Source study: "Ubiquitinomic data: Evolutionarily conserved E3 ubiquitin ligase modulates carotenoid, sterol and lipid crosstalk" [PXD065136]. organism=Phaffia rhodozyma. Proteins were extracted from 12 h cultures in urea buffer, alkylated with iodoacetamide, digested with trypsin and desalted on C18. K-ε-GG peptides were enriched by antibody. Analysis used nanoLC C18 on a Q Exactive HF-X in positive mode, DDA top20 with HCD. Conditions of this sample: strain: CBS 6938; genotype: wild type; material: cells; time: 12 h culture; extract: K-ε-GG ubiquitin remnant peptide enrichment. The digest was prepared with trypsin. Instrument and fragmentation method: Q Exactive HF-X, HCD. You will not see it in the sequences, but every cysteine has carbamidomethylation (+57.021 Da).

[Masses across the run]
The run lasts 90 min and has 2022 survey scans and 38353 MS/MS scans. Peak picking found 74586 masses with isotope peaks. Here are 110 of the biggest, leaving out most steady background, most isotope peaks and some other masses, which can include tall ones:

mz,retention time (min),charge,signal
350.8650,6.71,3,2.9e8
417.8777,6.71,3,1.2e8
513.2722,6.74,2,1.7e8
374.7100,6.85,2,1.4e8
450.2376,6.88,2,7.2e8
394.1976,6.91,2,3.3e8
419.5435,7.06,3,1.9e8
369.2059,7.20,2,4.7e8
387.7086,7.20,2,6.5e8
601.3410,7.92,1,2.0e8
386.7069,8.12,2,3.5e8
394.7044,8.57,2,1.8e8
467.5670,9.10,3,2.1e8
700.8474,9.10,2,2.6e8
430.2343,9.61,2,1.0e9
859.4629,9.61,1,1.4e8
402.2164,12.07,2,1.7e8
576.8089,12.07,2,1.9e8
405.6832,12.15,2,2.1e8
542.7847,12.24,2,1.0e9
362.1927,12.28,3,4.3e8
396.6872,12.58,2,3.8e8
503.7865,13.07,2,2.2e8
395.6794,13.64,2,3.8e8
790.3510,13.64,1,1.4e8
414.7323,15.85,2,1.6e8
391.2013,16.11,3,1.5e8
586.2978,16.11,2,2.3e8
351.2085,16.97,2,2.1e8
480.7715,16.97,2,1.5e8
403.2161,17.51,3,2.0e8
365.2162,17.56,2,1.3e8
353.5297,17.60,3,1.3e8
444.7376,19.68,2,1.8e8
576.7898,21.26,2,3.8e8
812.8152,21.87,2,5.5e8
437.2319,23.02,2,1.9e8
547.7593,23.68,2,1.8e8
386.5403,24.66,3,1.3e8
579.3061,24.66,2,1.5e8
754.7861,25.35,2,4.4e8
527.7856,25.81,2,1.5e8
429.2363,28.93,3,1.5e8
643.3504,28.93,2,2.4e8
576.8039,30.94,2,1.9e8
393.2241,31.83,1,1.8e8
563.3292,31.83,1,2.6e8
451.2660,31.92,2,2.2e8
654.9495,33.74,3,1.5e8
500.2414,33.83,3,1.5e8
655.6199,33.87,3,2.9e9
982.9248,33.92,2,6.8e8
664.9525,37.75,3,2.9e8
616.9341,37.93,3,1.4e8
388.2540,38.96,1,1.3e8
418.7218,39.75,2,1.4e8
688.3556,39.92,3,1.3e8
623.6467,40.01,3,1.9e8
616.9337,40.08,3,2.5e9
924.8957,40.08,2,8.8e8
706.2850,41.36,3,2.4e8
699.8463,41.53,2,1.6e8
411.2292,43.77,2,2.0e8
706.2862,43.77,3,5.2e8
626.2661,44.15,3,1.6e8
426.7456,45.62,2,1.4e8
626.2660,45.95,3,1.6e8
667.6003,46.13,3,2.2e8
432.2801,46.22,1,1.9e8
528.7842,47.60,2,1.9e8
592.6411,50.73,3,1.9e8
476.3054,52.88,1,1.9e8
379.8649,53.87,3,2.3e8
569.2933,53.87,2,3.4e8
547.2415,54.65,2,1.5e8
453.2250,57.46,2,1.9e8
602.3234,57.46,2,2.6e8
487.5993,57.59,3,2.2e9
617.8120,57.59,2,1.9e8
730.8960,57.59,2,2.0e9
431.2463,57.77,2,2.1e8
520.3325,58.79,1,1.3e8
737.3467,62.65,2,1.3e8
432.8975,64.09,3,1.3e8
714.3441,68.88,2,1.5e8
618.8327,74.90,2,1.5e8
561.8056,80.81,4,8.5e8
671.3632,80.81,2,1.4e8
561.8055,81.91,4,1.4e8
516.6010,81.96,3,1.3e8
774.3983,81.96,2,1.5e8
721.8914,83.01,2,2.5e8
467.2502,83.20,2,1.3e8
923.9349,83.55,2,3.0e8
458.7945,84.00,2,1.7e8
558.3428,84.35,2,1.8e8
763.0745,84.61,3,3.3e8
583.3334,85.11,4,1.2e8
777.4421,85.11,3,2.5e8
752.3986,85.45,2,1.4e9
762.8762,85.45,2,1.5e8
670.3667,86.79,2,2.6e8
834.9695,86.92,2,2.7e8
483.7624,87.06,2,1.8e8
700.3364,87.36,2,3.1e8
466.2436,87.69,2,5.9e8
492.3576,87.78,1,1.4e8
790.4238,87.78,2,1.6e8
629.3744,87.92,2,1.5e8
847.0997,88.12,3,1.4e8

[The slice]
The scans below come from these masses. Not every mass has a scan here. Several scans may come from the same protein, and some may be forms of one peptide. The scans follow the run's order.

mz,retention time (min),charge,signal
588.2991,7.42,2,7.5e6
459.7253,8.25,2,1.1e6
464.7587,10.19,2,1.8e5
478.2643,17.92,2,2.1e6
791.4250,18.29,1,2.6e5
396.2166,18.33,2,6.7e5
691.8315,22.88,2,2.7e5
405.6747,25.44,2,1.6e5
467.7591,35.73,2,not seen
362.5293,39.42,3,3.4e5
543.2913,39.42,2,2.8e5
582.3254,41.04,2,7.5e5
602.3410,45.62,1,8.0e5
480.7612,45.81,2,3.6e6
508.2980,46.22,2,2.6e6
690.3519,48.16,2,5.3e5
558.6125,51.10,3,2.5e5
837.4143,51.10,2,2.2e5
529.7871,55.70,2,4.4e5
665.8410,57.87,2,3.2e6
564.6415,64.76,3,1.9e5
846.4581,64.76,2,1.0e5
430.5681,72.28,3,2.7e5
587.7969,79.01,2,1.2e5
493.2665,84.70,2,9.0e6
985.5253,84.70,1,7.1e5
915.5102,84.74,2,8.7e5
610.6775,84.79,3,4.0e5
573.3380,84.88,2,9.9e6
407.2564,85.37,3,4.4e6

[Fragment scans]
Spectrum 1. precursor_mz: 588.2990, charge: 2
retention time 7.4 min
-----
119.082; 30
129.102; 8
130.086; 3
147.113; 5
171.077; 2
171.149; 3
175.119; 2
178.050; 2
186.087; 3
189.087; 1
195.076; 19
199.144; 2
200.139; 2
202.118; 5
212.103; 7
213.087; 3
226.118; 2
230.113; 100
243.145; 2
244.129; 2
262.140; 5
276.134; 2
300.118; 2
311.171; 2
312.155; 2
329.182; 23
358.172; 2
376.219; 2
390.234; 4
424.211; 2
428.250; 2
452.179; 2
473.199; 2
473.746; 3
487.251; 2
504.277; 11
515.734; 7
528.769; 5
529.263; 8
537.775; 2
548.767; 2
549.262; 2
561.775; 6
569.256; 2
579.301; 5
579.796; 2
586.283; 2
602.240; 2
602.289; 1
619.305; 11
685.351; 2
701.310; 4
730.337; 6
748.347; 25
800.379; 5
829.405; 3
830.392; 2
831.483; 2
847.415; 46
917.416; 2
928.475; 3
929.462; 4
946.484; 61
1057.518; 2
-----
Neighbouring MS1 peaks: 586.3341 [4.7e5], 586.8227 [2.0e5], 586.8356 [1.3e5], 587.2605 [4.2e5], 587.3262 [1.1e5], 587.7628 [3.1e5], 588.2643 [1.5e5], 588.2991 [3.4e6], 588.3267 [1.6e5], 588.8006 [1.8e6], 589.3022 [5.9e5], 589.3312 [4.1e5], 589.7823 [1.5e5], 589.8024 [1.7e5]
Rank 1: TQVVEDNKDK, probability 99%
Assignments: 129.102 -> y1-H2O+, 130.086 -> y1-NH3+, 147.113 -> y1+, 171.149 -> internal-VV-CO, 199.144 -> internal-VV, 202.118 -> a2+, 212.103 -> b2-H2O+, 213.087 -> b2-NH3+, 230.113 -> b2+, 243.145 -> internal-NK, 244.129 -> y2-H2O+, 262.140 -> y2+, 311.171 -> b3-H2O+, 312.155 -> b3-NH3+, 329.182 -> b3+, 358.172 -> internal-DNK, 390.234 -> y3+, 424.211 -> y7++, 428.250 -> b4+, 473.199 -> internal-DNKD, 473.746 -> y8++, 487.251 -> y4-NH3+, 504.277 -> y4+, 528.769 -> y9-H2O++, 529.263 -> y9-NH3++, 537.775 -> y9++, 619.305 -> y5+, 730.337 -> y6-H2O+, 748.347 -> y6+, 829.405 -> y7-H2O+, 830.392 -> y7-NH3+, 847.415 -> y7+, 928.475 -> y8-H2O+, 929.462 -> y8-NH3+, 946.484 -> y8+, 1057.518 -> y9-NH3+

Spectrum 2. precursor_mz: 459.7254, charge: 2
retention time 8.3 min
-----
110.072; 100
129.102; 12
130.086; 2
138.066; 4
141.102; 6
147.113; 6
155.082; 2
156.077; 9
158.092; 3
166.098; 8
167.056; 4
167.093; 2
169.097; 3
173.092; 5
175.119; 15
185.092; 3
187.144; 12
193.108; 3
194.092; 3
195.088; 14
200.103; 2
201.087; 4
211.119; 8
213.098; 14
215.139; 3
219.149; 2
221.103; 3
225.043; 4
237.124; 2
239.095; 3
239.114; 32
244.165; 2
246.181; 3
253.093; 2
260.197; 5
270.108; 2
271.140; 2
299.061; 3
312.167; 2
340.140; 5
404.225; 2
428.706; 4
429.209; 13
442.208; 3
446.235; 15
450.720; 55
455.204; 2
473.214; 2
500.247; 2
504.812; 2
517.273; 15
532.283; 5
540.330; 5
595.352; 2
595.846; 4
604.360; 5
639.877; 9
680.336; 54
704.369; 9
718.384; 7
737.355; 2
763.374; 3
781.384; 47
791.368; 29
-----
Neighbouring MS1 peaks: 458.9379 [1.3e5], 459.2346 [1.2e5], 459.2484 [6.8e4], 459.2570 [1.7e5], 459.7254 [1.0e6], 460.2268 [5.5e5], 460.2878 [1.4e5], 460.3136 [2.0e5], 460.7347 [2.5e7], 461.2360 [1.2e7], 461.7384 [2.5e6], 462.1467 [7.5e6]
Rank 1: HTYAPSSR, probability 99%
Assignments: 110.072 -> imm H, 141.102 -> internal-AP-CO, 158.092 -> y1-NH3+, 169.097 -> internal-AP, 175.119 -> y1+, 185.092 -> internal-PS, 211.119 -> a2+, 221.103 -> b2-H2O+, 239.114 -> b2+, 429.209 -> y4-NH3+, 446.235 -> y4+, 450.720 -> p-H2O++, 455.204 -> b4-H2O+, 473.214 -> b4+, 500.247 -> y5-NH3+, 517.273 -> y5+, 680.336 -> y6+, 763.374 -> y7-H2O+, 781.384 -> y7+

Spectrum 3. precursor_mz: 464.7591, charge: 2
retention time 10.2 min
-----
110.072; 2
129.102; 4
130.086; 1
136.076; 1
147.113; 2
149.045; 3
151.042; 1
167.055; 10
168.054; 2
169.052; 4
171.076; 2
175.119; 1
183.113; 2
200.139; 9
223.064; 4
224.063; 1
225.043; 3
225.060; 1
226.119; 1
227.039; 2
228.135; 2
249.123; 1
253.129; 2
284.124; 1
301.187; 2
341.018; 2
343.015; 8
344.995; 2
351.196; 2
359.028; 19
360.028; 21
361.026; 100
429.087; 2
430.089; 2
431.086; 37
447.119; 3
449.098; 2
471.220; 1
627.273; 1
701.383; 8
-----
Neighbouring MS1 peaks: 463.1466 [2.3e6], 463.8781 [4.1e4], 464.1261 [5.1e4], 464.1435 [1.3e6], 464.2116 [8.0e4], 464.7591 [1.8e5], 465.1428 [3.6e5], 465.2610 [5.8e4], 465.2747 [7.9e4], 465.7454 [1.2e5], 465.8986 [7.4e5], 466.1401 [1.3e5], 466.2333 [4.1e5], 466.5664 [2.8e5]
Rank 1: unidentified

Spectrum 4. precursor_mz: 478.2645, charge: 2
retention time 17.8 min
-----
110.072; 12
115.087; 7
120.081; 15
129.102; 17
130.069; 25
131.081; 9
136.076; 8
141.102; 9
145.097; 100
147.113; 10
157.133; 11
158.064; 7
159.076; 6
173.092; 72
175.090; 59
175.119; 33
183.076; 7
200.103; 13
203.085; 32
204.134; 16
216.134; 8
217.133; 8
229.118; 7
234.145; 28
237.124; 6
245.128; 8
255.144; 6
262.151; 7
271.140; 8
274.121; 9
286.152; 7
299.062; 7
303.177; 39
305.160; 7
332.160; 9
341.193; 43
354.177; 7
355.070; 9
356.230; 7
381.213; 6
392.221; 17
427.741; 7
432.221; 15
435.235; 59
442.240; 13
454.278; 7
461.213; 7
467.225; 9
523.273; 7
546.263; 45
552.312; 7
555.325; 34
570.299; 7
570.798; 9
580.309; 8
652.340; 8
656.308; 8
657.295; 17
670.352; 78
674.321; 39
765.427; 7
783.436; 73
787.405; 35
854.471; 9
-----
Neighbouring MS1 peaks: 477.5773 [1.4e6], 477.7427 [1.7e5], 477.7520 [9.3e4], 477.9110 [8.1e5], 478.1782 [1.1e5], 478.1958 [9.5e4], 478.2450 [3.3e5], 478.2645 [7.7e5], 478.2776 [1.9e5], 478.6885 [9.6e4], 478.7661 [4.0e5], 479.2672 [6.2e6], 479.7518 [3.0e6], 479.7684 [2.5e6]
Rank 1: TAIDTIHGK, probability 99%
Assignments: 110.072 -> imm H, 129.102 -> y1-H2O+, 145.097 -> a2+, 147.113 -> y1+, 173.092 -> b2+, 204.134 -> y2+, 229.118 -> internal-ID, 341.193 -> y3+, 392.221 -> y7++, 427.741 -> y8++, 454.278 -> y4+, 467.225 -> internal-DTIH, 555.325 -> y5+, 652.340 -> y6-H2O+, 670.352 -> y6+, 765.427 -> y7-H2O+, 783.436 -> y7+, 854.471 -> y8+

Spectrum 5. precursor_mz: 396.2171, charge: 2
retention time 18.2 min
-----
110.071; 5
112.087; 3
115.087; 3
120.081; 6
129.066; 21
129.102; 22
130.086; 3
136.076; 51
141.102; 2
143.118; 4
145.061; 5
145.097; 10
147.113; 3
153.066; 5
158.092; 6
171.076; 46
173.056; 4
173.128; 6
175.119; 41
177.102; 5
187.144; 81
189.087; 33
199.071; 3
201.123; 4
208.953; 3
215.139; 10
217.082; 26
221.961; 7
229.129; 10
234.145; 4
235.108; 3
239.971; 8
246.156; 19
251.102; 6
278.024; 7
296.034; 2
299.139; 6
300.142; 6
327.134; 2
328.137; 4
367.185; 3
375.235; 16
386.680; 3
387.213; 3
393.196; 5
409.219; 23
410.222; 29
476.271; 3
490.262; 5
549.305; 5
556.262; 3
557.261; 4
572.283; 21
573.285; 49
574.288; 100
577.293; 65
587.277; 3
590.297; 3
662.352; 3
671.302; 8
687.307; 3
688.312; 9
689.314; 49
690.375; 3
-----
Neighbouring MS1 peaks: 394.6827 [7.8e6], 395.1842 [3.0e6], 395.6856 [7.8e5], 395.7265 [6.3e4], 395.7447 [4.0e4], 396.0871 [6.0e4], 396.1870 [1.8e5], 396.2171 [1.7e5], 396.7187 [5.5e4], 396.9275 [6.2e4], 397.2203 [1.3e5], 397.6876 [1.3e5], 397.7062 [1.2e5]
Rank 1: TLSDTVR, probability 98%
Assignments: 112.087 -> imm R-NH3, 158.092 -> y1-NH3+, 175.119 -> y1+, 187.144 -> a2+, 215.139 -> b2+, 375.235 -> y3+, 387.213 -> p-H2O++, 490.262 -> y4+, 577.293 -> y5+, 690.375 -> y6+

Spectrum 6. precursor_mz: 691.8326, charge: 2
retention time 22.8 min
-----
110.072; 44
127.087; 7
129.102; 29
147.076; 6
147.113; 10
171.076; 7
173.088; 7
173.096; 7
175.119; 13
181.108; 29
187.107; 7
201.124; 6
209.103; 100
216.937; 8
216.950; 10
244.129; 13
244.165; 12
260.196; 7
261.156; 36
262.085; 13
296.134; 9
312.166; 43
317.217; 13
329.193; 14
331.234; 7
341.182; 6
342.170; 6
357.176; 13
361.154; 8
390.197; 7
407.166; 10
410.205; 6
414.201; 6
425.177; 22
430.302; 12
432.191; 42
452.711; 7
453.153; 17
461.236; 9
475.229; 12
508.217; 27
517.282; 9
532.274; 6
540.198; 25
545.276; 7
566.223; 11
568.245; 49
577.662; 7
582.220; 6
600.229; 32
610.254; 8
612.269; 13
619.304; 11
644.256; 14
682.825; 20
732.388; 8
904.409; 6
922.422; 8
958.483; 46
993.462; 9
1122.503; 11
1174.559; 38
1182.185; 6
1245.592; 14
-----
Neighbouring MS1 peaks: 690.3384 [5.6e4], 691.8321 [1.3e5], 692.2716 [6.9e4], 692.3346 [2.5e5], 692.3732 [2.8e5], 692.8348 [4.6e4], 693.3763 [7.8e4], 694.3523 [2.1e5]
Rank 1: HASEPELSAAENK, probability 99%
Assignments: 110.072 -> imm H, 129.102 -> y1-H2O+, 147.113 -> y1+, 181.108 -> a2+, 201.124 -> internal-LS, 209.103 -> b2+, 244.129 -> y2-NH3+, 261.156 -> y2+, 296.134 -> b3+, 390.197 -> y3+, 407.166 -> b4-H2O+, 425.177 -> b4+, 452.711 -> b9-H2O++, 461.236 -> y4+, 532.274 -> y5+, 619.304 -> y6+, 682.825 -> p-H2O++, 732.388 -> y7+, 904.409 -> b9-H2O+, 922.422 -> b9+, 958.483 -> y9+, 993.462 -> b10+, 1122.503 -> b11+, 1174.559 -> y11+, 1245.592 -> y12+

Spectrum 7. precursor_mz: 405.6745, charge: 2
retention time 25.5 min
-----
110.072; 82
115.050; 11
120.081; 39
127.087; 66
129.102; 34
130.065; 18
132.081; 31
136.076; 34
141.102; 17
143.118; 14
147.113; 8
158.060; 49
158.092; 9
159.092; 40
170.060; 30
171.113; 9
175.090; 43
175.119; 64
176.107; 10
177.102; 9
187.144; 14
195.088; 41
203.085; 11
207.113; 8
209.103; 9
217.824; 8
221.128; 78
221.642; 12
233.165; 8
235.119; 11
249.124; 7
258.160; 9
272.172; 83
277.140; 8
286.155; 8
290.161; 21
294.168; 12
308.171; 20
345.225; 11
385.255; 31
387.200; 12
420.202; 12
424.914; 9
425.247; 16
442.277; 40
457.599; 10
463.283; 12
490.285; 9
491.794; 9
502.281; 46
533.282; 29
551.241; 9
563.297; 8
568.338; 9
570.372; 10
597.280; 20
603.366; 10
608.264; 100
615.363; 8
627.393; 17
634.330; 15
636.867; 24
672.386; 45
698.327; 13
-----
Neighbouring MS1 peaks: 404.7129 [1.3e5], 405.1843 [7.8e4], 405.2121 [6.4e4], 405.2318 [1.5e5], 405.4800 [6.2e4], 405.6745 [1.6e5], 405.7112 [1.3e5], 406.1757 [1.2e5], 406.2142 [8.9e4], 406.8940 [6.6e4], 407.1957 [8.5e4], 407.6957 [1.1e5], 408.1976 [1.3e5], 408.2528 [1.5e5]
Rank 1: AMGMMNR, probability 95%
Assignments: 158.092 -> y1-NH3+, 175.090 -> a2+, 175.119 -> y1+, 203.085 -> b2+, 420.202 -> y3+, 551.241 -> y4+, 608.264 -> y5+

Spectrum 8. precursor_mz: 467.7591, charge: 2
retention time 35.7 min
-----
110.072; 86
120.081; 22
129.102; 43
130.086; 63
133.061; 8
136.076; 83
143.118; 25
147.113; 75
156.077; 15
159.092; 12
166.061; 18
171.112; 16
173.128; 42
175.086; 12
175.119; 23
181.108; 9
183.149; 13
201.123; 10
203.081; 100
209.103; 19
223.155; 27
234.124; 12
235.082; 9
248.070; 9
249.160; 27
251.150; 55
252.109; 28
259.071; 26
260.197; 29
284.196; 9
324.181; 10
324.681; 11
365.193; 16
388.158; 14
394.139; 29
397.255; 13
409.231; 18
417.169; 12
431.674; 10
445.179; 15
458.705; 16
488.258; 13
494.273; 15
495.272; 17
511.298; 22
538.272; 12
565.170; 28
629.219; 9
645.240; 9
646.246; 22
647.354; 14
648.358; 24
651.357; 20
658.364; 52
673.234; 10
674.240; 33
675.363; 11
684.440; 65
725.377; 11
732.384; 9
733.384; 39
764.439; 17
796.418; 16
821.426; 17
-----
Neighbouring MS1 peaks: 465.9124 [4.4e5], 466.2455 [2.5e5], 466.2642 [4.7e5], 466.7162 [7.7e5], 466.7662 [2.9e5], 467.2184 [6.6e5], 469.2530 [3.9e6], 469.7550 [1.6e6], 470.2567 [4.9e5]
Rank 1: IYGIANQR, probability 90%
Assignments: 136.076 -> imm Y, 175.119 -> y1+, 249.160 -> a2+, 488.258 -> y4+, 658.364 -> y6+, 821.426 -> y7+

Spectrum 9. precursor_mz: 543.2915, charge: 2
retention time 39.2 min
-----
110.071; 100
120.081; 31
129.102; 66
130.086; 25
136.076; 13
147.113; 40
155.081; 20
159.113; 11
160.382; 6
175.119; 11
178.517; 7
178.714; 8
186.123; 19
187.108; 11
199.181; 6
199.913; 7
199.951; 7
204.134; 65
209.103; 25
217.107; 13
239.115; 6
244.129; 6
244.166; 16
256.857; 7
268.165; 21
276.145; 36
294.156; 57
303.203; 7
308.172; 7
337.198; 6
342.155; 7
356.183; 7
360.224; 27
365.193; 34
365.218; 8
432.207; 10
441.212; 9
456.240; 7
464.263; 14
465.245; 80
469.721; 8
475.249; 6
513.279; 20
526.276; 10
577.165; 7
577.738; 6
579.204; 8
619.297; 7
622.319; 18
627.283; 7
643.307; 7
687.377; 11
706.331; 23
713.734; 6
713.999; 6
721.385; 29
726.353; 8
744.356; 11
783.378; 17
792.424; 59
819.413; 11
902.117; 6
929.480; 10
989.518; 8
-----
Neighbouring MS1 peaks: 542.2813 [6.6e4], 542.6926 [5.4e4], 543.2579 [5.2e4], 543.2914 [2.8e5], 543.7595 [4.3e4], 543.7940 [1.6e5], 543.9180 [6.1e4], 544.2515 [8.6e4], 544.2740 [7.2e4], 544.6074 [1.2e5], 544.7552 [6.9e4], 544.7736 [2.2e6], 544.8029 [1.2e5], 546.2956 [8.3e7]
Rank 1: GVHAVFDGVGK, probability 99%
Assignments: 110.071 -> imm H, 120.081 -> imm F, 129.102 -> a2+, 130.086 -> y1-NH3+, 147.113 -> y1+, 186.123 -> y2-H2O+, 187.108 -> y2-NH3+, 204.134 -> y2+, 209.103 -> internal-HA, 276.145 -> b3-H2O+, 294.156 -> b3+, 303.203 -> y3+, 308.172 -> internal-VHA, 337.198 -> a4+, 360.224 -> y4+, 365.193 -> b4+, 456.240 -> y9-H2O++, 464.263 -> b5+, 465.245 -> y9++, 475.249 -> y5+, 622.319 -> y6+, 721.385 -> y7+, 726.353 -> b7+, 783.378 -> b8+, 792.424 -> y8+, 929.480 -> y9+

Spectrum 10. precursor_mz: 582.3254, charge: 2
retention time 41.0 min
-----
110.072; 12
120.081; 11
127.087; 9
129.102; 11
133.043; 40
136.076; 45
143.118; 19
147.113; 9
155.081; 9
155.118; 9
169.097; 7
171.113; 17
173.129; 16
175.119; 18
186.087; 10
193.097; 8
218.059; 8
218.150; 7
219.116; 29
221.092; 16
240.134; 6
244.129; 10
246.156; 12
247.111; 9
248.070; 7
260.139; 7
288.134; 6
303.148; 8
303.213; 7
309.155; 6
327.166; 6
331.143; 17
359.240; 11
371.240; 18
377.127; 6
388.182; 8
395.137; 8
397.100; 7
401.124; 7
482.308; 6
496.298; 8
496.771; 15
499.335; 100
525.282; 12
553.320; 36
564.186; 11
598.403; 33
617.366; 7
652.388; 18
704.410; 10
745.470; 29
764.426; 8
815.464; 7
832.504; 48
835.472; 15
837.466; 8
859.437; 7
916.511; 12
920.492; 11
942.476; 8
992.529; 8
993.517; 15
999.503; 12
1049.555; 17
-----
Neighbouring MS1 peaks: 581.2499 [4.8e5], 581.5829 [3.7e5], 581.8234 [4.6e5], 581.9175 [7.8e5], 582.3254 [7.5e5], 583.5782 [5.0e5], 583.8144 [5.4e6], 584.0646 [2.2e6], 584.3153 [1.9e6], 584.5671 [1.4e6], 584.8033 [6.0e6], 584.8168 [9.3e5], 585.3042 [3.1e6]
Rank 1: LGCSFVPVRK at M+1, probability 90%
Assignments: 120.081 -> imm F, 129.102 -> y1-H2O+, 133.043 -> imm C(cam), 143.118 -> a2+, 147.113 -> y1+, 171.113 -> b2+, 218.059 -> internal-GC, 248.070 -> internal-CS, 303.148 -> a3+, 303.213 -> y2+, 331.143 -> b3+, 377.127 -> internal-CSF-H2O, 395.137 -> internal-CSF, 482.308 -> y4-NH3+, 496.771 -> y8++, 499.335 -> y4+, 525.282 -> y9++, 598.403 -> y5+, 745.470 -> y6+, 832.504 -> y7+, 992.529 -> y8+, 999.503 -> b9-NH3+, 1049.555 -> y9+

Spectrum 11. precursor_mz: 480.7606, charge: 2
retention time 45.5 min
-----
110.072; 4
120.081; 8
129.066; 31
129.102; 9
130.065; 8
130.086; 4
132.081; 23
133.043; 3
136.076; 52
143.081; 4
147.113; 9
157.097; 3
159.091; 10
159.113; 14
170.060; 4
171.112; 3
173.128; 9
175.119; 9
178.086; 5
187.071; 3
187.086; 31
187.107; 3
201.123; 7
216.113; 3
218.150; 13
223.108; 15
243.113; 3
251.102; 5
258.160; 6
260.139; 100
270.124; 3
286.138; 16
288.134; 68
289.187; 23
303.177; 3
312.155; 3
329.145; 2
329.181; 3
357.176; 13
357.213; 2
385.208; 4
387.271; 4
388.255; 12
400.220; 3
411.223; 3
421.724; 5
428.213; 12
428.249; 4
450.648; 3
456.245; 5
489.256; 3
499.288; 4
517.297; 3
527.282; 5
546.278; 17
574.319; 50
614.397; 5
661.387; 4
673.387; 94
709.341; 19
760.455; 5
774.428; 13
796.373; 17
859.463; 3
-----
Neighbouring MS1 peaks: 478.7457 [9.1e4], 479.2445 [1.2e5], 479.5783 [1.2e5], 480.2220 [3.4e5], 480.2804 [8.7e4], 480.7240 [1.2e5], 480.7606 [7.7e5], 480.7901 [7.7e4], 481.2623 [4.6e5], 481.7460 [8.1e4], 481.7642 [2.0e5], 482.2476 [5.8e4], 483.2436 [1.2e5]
Rank 1: TWVGEVAAK, probability 99%
Assignments: 129.102 -> y1-H2O+, 130.086 -> y1-NH3+, 143.081 -> internal-AA, 147.113 -> y1+, 157.097 -> internal-VG, 159.091 -> imm W, 171.112 -> internal-VA, 187.071 -> internal-GE, 201.123 -> y2-NH3+, 218.150 -> y2+, 260.139 -> a2+, 270.124 -> b2-H2O+, 286.138 -> internal-VGE, 288.134 -> b2+, 289.187 -> y3+, 357.176 -> internal-GEVA, 385.208 -> internal-VGEV, 388.255 -> y4+, 421.724 -> y8-NH3++, 499.288 -> y5-H2O+, 517.297 -> y5+, 574.319 -> y6+, 673.387 -> y7+, 859.463 -> y8+

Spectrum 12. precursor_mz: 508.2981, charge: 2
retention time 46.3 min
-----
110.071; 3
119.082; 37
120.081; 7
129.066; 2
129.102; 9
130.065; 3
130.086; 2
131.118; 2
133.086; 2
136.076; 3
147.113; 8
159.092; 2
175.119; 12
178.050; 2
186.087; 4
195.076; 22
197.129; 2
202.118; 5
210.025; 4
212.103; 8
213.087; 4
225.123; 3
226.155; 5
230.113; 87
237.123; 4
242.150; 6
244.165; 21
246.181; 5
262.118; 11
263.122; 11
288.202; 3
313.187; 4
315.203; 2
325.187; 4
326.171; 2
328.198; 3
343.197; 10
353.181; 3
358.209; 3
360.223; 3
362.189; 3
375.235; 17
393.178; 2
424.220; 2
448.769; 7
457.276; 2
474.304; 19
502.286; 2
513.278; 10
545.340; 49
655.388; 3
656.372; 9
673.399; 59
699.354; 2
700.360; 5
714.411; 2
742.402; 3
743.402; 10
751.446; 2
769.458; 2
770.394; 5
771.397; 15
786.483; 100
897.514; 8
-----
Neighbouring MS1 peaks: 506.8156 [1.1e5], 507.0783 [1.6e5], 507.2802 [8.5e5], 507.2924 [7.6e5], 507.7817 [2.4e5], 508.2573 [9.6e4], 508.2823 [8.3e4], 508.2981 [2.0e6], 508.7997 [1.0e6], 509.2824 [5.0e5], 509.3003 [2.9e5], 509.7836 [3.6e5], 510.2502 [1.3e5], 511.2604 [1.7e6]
Rank 1: TQLQAVSLR, probability 99%
Assignments: 175.119 -> y1+, 202.118 -> a2+, 212.103 -> b2-H2O+, 213.087 -> b2-NH3+, 230.113 -> b2+, 242.150 -> internal-QL, 288.202 -> y2+, 313.187 -> internal-LQA, 315.203 -> a3+, 325.187 -> b3-H2O+, 326.171 -> b3-NH3+, 328.198 -> y6-H2O++, 343.197 -> b3+, 358.209 -> y3-NH3+, 375.235 -> y3+, 448.769 -> y8-H2O++, 457.276 -> y4-NH3+, 474.304 -> y4+, 545.340 -> y5+, 655.388 -> y6-H2O+, 656.372 -> y6-NH3+, 673.399 -> y6+, 769.458 -> y7-NH3+, 786.483 -> y7+, 897.514 -> y8-NH3+

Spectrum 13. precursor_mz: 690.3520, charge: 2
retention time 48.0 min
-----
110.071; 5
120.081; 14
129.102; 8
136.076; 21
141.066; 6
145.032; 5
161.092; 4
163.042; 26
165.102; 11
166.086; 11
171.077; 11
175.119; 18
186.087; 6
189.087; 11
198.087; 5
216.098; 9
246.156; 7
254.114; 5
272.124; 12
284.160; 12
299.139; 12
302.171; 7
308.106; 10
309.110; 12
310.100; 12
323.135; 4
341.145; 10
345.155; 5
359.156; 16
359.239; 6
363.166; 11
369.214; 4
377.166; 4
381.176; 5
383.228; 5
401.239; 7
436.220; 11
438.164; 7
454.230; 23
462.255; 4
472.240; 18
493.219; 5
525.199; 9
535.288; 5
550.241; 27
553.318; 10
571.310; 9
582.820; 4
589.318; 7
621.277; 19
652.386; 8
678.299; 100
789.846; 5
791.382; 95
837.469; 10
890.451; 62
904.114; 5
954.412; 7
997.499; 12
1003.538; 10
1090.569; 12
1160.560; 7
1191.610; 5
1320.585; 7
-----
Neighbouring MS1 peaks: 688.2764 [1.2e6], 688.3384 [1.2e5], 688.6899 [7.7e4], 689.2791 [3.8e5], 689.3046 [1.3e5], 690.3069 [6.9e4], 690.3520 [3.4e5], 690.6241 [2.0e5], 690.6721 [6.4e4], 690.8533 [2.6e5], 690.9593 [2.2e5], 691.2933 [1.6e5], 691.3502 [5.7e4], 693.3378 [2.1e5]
Rank 1: STTSLVIGAGGTCR, probability 99%
Assignments: 161.092 -> a2+, 171.077 -> b2-H2O+, 175.119 -> y1+, 186.087 -> internal-GAG, 189.087 -> b2+, 198.087 -> internal-GGT-H2O, 216.098 -> internal-GGT, 272.124 -> b3-H2O+, 284.160 -> internal-TSL-H2O, 302.171 -> internal-TSL, 359.156 -> b4-H2O+, 377.166 -> b4+, 401.239 -> internal-TSLV, 472.240 -> b5-H2O+, 493.219 -> y4+, 550.241 -> y5+, 571.310 -> b6-H2O+, 589.318 -> b6+, 621.277 -> y6+, 678.299 -> y7+, 791.382 -> y8+, 890.451 -> y9+, 1003.538 -> y10+, 1090.569 -> y11+, 1191.610 -> y12+

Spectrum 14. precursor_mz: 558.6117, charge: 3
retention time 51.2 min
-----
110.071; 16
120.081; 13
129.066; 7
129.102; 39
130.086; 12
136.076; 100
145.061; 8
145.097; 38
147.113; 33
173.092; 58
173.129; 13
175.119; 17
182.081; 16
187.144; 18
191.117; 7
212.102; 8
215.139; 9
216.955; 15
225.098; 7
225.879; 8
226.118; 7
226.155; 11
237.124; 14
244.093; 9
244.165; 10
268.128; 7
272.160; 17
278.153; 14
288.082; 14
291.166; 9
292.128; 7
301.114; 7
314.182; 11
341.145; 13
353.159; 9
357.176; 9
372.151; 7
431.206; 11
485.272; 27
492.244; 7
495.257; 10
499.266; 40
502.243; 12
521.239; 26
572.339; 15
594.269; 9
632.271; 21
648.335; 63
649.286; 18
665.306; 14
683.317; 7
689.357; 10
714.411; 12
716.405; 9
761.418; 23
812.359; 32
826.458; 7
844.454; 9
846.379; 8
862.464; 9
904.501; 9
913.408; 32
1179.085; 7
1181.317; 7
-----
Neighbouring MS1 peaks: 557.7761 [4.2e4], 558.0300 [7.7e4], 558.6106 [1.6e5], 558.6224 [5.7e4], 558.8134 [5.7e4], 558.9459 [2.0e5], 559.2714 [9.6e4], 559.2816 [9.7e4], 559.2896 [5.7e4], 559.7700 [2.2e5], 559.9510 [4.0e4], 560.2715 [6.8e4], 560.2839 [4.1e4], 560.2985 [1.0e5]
Rank 1: KPSTAYLTYQNEMK, probability 99%
Assignments: 129.102 -> y1-H2O+, 130.086 -> y1-NH3+, 136.076 -> imm Y, 145.097 -> internal-TA-CO, 147.113 -> y1+, 173.092 -> internal-TA, 187.144 -> internal-LT-CO, 215.139 -> internal-LT, 226.155 -> b2+, 244.093 -> internal-NE, 278.153 -> y2+, 292.128 -> internal-YQ, 357.176 -> internal-PSTA, 372.151 -> internal-QNE, 485.272 -> b5+, 521.239 -> y4+, 632.271 -> y5-NH3+, 648.335 -> b6+, 761.418 -> b7+, 812.359 -> y6+, 844.454 -> b8-H2O+, 862.464 -> b8+, 913.408 -> y7+

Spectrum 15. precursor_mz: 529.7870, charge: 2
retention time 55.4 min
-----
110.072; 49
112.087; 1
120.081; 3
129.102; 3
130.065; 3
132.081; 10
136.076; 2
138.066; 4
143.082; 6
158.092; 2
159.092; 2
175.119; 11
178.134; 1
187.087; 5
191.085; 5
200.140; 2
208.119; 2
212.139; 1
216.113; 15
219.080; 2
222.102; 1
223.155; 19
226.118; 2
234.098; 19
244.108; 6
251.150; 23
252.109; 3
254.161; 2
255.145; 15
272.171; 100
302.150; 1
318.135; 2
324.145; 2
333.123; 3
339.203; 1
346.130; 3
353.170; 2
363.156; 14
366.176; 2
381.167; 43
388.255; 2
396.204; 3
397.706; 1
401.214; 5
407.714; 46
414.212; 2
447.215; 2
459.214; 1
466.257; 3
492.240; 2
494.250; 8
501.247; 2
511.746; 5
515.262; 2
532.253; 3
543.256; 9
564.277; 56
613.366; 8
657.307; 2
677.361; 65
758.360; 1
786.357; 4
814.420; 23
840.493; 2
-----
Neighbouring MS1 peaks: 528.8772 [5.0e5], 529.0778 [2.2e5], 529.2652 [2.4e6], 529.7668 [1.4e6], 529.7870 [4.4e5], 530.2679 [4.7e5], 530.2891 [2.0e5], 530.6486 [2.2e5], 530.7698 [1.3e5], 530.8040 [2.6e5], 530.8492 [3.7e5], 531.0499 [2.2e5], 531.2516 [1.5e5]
Rank 1: SMNLPQIQK, probability 90%
Assignments: 129.102 -> y1-H2O+, 191.085 -> a2+, 219.080 -> b2+, 333.123 -> b3+, 388.255 -> y3+, 515.262 -> a5+, 543.256 -> b5+, 613.366 -> y5+, 840.493 -> y7+

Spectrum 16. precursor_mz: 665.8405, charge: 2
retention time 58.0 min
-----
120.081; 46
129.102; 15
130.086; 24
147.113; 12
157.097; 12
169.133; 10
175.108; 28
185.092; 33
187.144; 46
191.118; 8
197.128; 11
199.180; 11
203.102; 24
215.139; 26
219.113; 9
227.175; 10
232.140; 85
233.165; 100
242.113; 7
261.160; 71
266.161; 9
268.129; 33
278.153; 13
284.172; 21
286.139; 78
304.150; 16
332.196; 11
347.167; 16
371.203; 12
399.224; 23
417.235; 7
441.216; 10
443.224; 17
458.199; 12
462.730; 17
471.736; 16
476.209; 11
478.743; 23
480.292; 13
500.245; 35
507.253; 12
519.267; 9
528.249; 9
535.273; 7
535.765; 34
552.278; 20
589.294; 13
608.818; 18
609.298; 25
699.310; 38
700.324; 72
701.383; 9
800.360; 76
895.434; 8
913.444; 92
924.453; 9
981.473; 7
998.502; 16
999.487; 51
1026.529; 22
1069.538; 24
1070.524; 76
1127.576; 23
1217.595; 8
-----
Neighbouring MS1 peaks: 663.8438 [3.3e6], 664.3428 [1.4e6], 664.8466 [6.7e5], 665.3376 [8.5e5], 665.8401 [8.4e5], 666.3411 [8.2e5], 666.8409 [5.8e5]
Rank 1: TTTILTGNSYMK at M+1, probability 99%
Assignments: 129.102 -> y1-H2O+, 130.086 -> y1-NH3+, 147.113 -> y1+, 175.108 -> a2+, 185.092 -> b2-H2O+, 203.102 -> b2+, 278.153 -> y2+, 286.139 -> b3-H2O+, 304.150 -> b3+, 399.224 -> b4-H2O+, 417.235 -> b4+, 441.216 -> y3+, 528.249 -> y4+, 699.310 -> y6+, 800.360 -> y7+, 895.434 -> y8-H2O+, 913.444 -> y8+, 1026.529 -> y9+, 1127.576 -> y10+

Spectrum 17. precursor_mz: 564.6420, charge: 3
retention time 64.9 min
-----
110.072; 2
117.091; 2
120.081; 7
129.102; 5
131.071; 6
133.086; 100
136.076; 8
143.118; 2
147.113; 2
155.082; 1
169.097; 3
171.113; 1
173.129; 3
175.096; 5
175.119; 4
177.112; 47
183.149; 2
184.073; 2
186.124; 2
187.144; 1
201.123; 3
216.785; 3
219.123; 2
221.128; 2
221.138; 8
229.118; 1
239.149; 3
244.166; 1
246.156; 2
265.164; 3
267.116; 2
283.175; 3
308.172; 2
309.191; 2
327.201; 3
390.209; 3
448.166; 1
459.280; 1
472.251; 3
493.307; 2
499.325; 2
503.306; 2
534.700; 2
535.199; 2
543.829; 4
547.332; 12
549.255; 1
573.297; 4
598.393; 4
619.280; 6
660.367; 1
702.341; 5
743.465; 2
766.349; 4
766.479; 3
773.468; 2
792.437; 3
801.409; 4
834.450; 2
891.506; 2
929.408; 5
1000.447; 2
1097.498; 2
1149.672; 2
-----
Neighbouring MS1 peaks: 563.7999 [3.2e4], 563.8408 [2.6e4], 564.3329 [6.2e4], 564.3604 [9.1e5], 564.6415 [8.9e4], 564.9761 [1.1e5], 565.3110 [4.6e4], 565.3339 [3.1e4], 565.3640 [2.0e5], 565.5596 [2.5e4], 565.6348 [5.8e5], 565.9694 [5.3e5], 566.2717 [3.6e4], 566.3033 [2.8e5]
Rank 1: GHIISLGGGVVETPEAR, probability 90%
Assignments: 110.072 -> imm H, 175.119 -> y1+, 246.156 -> y2+, 308.172 -> b3+, 472.251 -> y4+, 573.297 -> y5+, 702.341 -> y6+, 792.437 -> b9+, 801.409 -> y7+, 891.506 -> b10+

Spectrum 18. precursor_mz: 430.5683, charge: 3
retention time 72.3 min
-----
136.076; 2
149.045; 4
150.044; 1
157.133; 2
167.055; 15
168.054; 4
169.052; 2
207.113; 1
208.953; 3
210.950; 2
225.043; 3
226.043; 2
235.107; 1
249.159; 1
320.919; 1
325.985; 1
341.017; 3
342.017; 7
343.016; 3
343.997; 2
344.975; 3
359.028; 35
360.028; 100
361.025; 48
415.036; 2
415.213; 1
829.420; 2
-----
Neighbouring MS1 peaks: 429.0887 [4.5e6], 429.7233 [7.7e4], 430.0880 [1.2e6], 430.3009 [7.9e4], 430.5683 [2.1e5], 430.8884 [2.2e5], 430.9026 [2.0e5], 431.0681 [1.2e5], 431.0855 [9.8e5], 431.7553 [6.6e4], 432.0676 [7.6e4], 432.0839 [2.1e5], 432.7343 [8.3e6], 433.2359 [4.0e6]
Rank 1: LAYLPDHVSFK, probability 60% / something unlisted, probability 40%
Assignments: 136.076 -> imm Y, 157.133 -> a2+, 415.213 -> y7++, 829.420 -> y7+

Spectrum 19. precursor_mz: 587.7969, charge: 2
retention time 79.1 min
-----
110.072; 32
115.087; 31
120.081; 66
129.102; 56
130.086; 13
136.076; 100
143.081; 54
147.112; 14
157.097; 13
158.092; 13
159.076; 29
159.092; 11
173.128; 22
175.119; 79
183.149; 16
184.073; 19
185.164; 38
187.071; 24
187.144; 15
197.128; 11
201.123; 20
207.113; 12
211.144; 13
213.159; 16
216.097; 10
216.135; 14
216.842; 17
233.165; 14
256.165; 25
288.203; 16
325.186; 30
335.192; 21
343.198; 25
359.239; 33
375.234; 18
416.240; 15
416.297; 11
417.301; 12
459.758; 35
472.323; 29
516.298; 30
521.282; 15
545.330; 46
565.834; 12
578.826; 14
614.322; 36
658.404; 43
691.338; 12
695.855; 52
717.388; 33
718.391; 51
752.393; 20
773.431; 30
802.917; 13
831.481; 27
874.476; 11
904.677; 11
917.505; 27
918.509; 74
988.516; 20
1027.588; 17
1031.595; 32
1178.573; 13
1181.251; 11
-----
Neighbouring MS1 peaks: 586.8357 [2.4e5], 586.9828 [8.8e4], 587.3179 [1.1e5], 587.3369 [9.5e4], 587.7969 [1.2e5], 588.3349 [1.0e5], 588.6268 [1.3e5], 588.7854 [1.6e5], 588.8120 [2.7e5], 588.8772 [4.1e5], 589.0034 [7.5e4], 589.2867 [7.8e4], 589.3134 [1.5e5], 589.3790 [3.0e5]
Rank 1: GENTDWLAIR, probability 99%
Assignments: 158.092 -> y1-NH3+, 159.076 -> a2+, 159.092 -> imm W, 175.119 -> y1+, 187.071 -> b2+, 288.203 -> y2+, 359.239 -> y3+, 472.323 -> y4+, 658.404 -> y5+, 773.431 -> y6+, 874.476 -> y7+, 988.516 -> y8+

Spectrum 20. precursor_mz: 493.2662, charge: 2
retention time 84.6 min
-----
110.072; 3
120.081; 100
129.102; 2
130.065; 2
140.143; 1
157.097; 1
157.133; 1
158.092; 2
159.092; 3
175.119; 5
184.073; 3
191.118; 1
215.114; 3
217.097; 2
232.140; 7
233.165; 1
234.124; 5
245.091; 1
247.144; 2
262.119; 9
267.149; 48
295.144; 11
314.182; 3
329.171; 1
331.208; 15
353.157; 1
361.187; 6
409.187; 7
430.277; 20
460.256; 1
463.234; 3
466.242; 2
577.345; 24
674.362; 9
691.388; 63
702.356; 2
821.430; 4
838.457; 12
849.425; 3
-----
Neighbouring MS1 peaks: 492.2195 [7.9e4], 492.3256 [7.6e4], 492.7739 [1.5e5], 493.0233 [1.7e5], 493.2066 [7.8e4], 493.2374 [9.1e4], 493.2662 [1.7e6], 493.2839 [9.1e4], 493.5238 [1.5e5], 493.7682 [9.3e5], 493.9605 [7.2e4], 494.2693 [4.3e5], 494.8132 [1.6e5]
Rank 1: FFNFVVGR, probability 99%
Assignments: 120.081 -> imm F, 129.102 -> internal-VG-CO, 157.097 -> internal-VG, 158.092 -> y1-NH3+, 175.119 -> y1+, 215.114 -> y2-NH3+, 232.140 -> y2+, 234.124 -> internal-FN-CO, 247.144 -> internal-FV, 262.119 -> internal-FN, 267.149 -> a2+, 295.144 -> b2+, 314.182 -> y3-NH3+, 331.208 -> y3+, 361.187 -> internal-NFV, 409.187 -> b3+, 430.277 -> y4+, 460.256 -> internal-NFVV, 577.345 -> y5+, 674.362 -> y6-NH3+, 691.388 -> y6+, 821.430 -> y7-NH3+, 838.457 -> y7+

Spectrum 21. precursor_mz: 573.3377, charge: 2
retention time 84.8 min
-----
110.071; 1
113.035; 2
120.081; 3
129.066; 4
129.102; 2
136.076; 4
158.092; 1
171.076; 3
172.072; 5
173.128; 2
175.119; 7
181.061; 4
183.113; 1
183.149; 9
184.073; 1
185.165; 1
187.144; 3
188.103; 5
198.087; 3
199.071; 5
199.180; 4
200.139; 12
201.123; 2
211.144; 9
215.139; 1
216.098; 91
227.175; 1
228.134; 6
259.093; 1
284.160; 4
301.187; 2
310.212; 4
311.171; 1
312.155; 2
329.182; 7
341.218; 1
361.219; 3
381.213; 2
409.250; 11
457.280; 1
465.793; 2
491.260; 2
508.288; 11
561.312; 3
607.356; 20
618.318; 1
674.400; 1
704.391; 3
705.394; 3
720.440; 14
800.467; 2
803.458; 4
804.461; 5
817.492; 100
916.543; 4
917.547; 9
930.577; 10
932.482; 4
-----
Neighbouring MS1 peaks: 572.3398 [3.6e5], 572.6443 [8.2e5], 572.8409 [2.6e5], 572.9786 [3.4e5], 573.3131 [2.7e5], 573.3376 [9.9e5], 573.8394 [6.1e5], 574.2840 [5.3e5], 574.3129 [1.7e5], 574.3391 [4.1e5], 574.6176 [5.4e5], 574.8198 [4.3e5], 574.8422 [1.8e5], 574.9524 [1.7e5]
Rank 1: TNLPIVFSVR, probability 99%
Assignments: 120.081 -> imm F, 158.092 -> y1-NH3+, 175.119 -> y1+, 183.149 -> internal-LP-CO, 188.103 -> a2+, 198.087 -> b2-H2O+, 199.071 -> b2-NH3+, 200.139 -> internal-NL-CO, 211.144 -> internal-LP, 216.098 -> b2+, 228.134 -> internal-NL, 301.187 -> a3+, 310.212 -> internal-PIV, 311.171 -> b3-H2O+, 312.155 -> b3-NH3+, 329.182 -> b3+, 361.219 -> y3+, 409.250 -> y7++, 457.280 -> y8-NH3++, 465.793 -> y8++, 491.260 -> y4-NH3+, 508.288 -> y4+, 607.356 -> y5+, 720.440 -> y6+, 800.467 -> y7-NH3+, 817.492 -> y7+, 930.577 -> y8+

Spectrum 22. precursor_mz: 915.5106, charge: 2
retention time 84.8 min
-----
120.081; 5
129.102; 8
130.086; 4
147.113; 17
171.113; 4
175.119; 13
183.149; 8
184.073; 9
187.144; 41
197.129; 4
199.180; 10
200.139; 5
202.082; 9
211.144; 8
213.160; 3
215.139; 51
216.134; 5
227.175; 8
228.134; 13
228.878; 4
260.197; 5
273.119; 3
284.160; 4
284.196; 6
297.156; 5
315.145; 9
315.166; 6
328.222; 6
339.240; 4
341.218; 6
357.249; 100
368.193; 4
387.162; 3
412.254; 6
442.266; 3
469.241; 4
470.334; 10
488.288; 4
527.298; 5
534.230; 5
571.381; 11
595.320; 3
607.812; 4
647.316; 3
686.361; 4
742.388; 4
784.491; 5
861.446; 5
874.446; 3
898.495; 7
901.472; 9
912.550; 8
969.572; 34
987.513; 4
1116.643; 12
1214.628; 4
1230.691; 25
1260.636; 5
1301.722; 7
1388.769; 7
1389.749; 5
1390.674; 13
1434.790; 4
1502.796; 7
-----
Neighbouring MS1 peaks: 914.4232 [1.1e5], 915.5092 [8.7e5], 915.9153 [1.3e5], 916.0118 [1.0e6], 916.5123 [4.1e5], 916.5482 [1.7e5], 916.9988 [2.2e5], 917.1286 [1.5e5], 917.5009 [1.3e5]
Rank 1: TIINSANFGGANVTIPLK, probability 99%
Assignments: 120.081 -> imm F, 129.102 -> y1-H2O+, 130.086 -> y1-NH3+, 147.113 -> y1+, 183.149 -> internal-IP-CO, 184.073 -> internal-NS-H2O, 187.144 -> a2+, 197.129 -> b2-H2O+, 199.180 -> internal-II-CO, 200.139 -> internal-IN-CO, 202.082 -> internal-NS, 211.144 -> internal-IP, 215.139 -> b2+, 227.175 -> internal-II, 228.134 -> internal-IN, 260.197 -> y2+, 273.119 -> internal-NSA, 297.156 -> internal-INS-H2O, 315.166 -> internal-INS, 328.222 -> b3+, 339.240 -> y3-H2O+, 341.218 -> internal-IIN, 357.249 -> y3+, 387.162 -> internal-NSAN, 442.266 -> b4+, 470.334 -> y4+, 571.381 -> y5+, 686.361 -> y14-NH3++, 784.491 -> y7+, 861.446 -> b8+, 912.550 -> y9+, 969.572 -> y10+, 1116.643 -> y11+, 1230.691 -> y12+, 1301.722 -> y13+, 1502.796 -> y15+

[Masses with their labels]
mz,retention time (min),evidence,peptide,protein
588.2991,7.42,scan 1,TQVVEDNKDK,HMG box-containing protein (A0A0F7SM02)
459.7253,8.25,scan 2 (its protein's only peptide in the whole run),HTYAPSSR,Bhlh transcription factor-like protein (A0A0F7SER4) (rests on one peptide)
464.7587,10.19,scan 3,not assigned,-
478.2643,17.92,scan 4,TAIDTIHGK,Pentafunctional AROM polypeptide (A0A0F7SV77)
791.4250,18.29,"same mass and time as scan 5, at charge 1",TLSDTVR,Pentafunctional AROM polypeptide (A0A0F7SV77)
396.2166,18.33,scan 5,TLSDTVR,Pentafunctional AROM polypeptide (A0A0F7SV77)
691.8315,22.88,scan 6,HASEPELSAAENK,HMG box-containing protein (A0A0F7SM02)
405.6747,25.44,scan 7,AMGMMNR,Vacuolar sorting protein did4 (A0A0F7SP72)
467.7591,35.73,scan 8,IYGIANQR,Pentafunctional AROM polypeptide (A0A0F7SV77)
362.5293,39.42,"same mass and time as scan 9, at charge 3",GVHAVFDGVGK,Probable quinone oxidoreductase (A0A0F7SNX5)
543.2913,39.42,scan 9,GVHAVFDGVGK,Probable quinone oxidoreductase (A0A0F7SNX5)
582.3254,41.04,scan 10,LGCSFVPVRK at M+1,-
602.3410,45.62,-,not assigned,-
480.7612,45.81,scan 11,TWVGEVAAK,Pentafunctional AROM polypeptide (A0A0F7SV77)
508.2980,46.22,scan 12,TQLQAVSLR,Vacuolar sorting protein did4 (A0A0F7SP72)
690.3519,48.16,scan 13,STTSLVIGAGGTCR,Pentafunctional AROM polypeptide (A0A0F7SV77)
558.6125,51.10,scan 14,KPSTAYLTYQNEMK,HMG box-containing protein (A0A0F7SM02)
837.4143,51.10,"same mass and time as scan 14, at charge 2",KPSTAYLTYQNEMK,HMG box-containing protein (A0A0F7SM02)
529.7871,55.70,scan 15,SMNLPQIQK,Vacuolar sorting protein did4 (A0A0F7SP72)
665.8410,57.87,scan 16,TTTILTGNSYMK at M+1,Pentafunctional AROM polypeptide (A0A0F7SV77)
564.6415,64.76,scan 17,GHIISLGGGVVETPEAR,Pentafunctional AROM polypeptide (A0A0F7SV77)
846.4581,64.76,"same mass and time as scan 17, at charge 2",GHIISLGGGVVETPEAR,Pentafunctional AROM polypeptide (A0A0F7SV77)
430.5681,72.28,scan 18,LAYLPDHVSFK (uncertain),"Probable quinone oxidoreductase (A0A0F7SNX5), if the peptide is right"
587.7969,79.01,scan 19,GENTDWLAIR,Pentafunctional AROM polypeptide (A0A0F7SV77)
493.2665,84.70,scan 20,FFNFVVGR,Pentafunctional AROM polypeptide (A0A0F7SV77)
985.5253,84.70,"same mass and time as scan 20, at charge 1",FFNFVVGR,Pentafunctional AROM polypeptide (A0A0F7SV77)
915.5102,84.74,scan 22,TIINSANFGGANVTIPLK,Pentafunctional AROM polypeptide (A0A0F7SV77)
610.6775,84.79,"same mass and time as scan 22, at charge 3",TIINSANFGGANVTIPLK,Pentafunctional AROM polypeptide (A0A0F7SV77)
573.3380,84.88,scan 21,TNLPIVFSVR,Pentafunctional AROM polypeptide (A0A0F7SV77)
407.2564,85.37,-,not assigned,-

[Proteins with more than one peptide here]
- Scans 1, 6 and 14: 3 peptides of HMG box-containing protein (A0A0F7SM02, Phaffia rhodozyma). These scans cover residues 30-42 and 60-83 of its 181 residues.
- Scans 4, 5, 8, 11, 13, 16, 17, 19, 20, 21 and 22: 11 peptides of Pentafunctional AROM polypeptide (A0A0F7SV77, Phaffia rhodozyma). These scans cover residues 160-168, 403-409, 526-537, 767-774, 908-916, 967-983, 1071-1078, 1155-1164, 1379-1396, 1433-1442 and 1458-1471 of its 1623 residues.
- Scans 7, 12 and 15: 3 peptides of Vacuolar sorting protein did4 (A0A0F7SP72, Phaffia rhodozyma). These scans cover residues 84-92 and 112-127 of its 239 residues.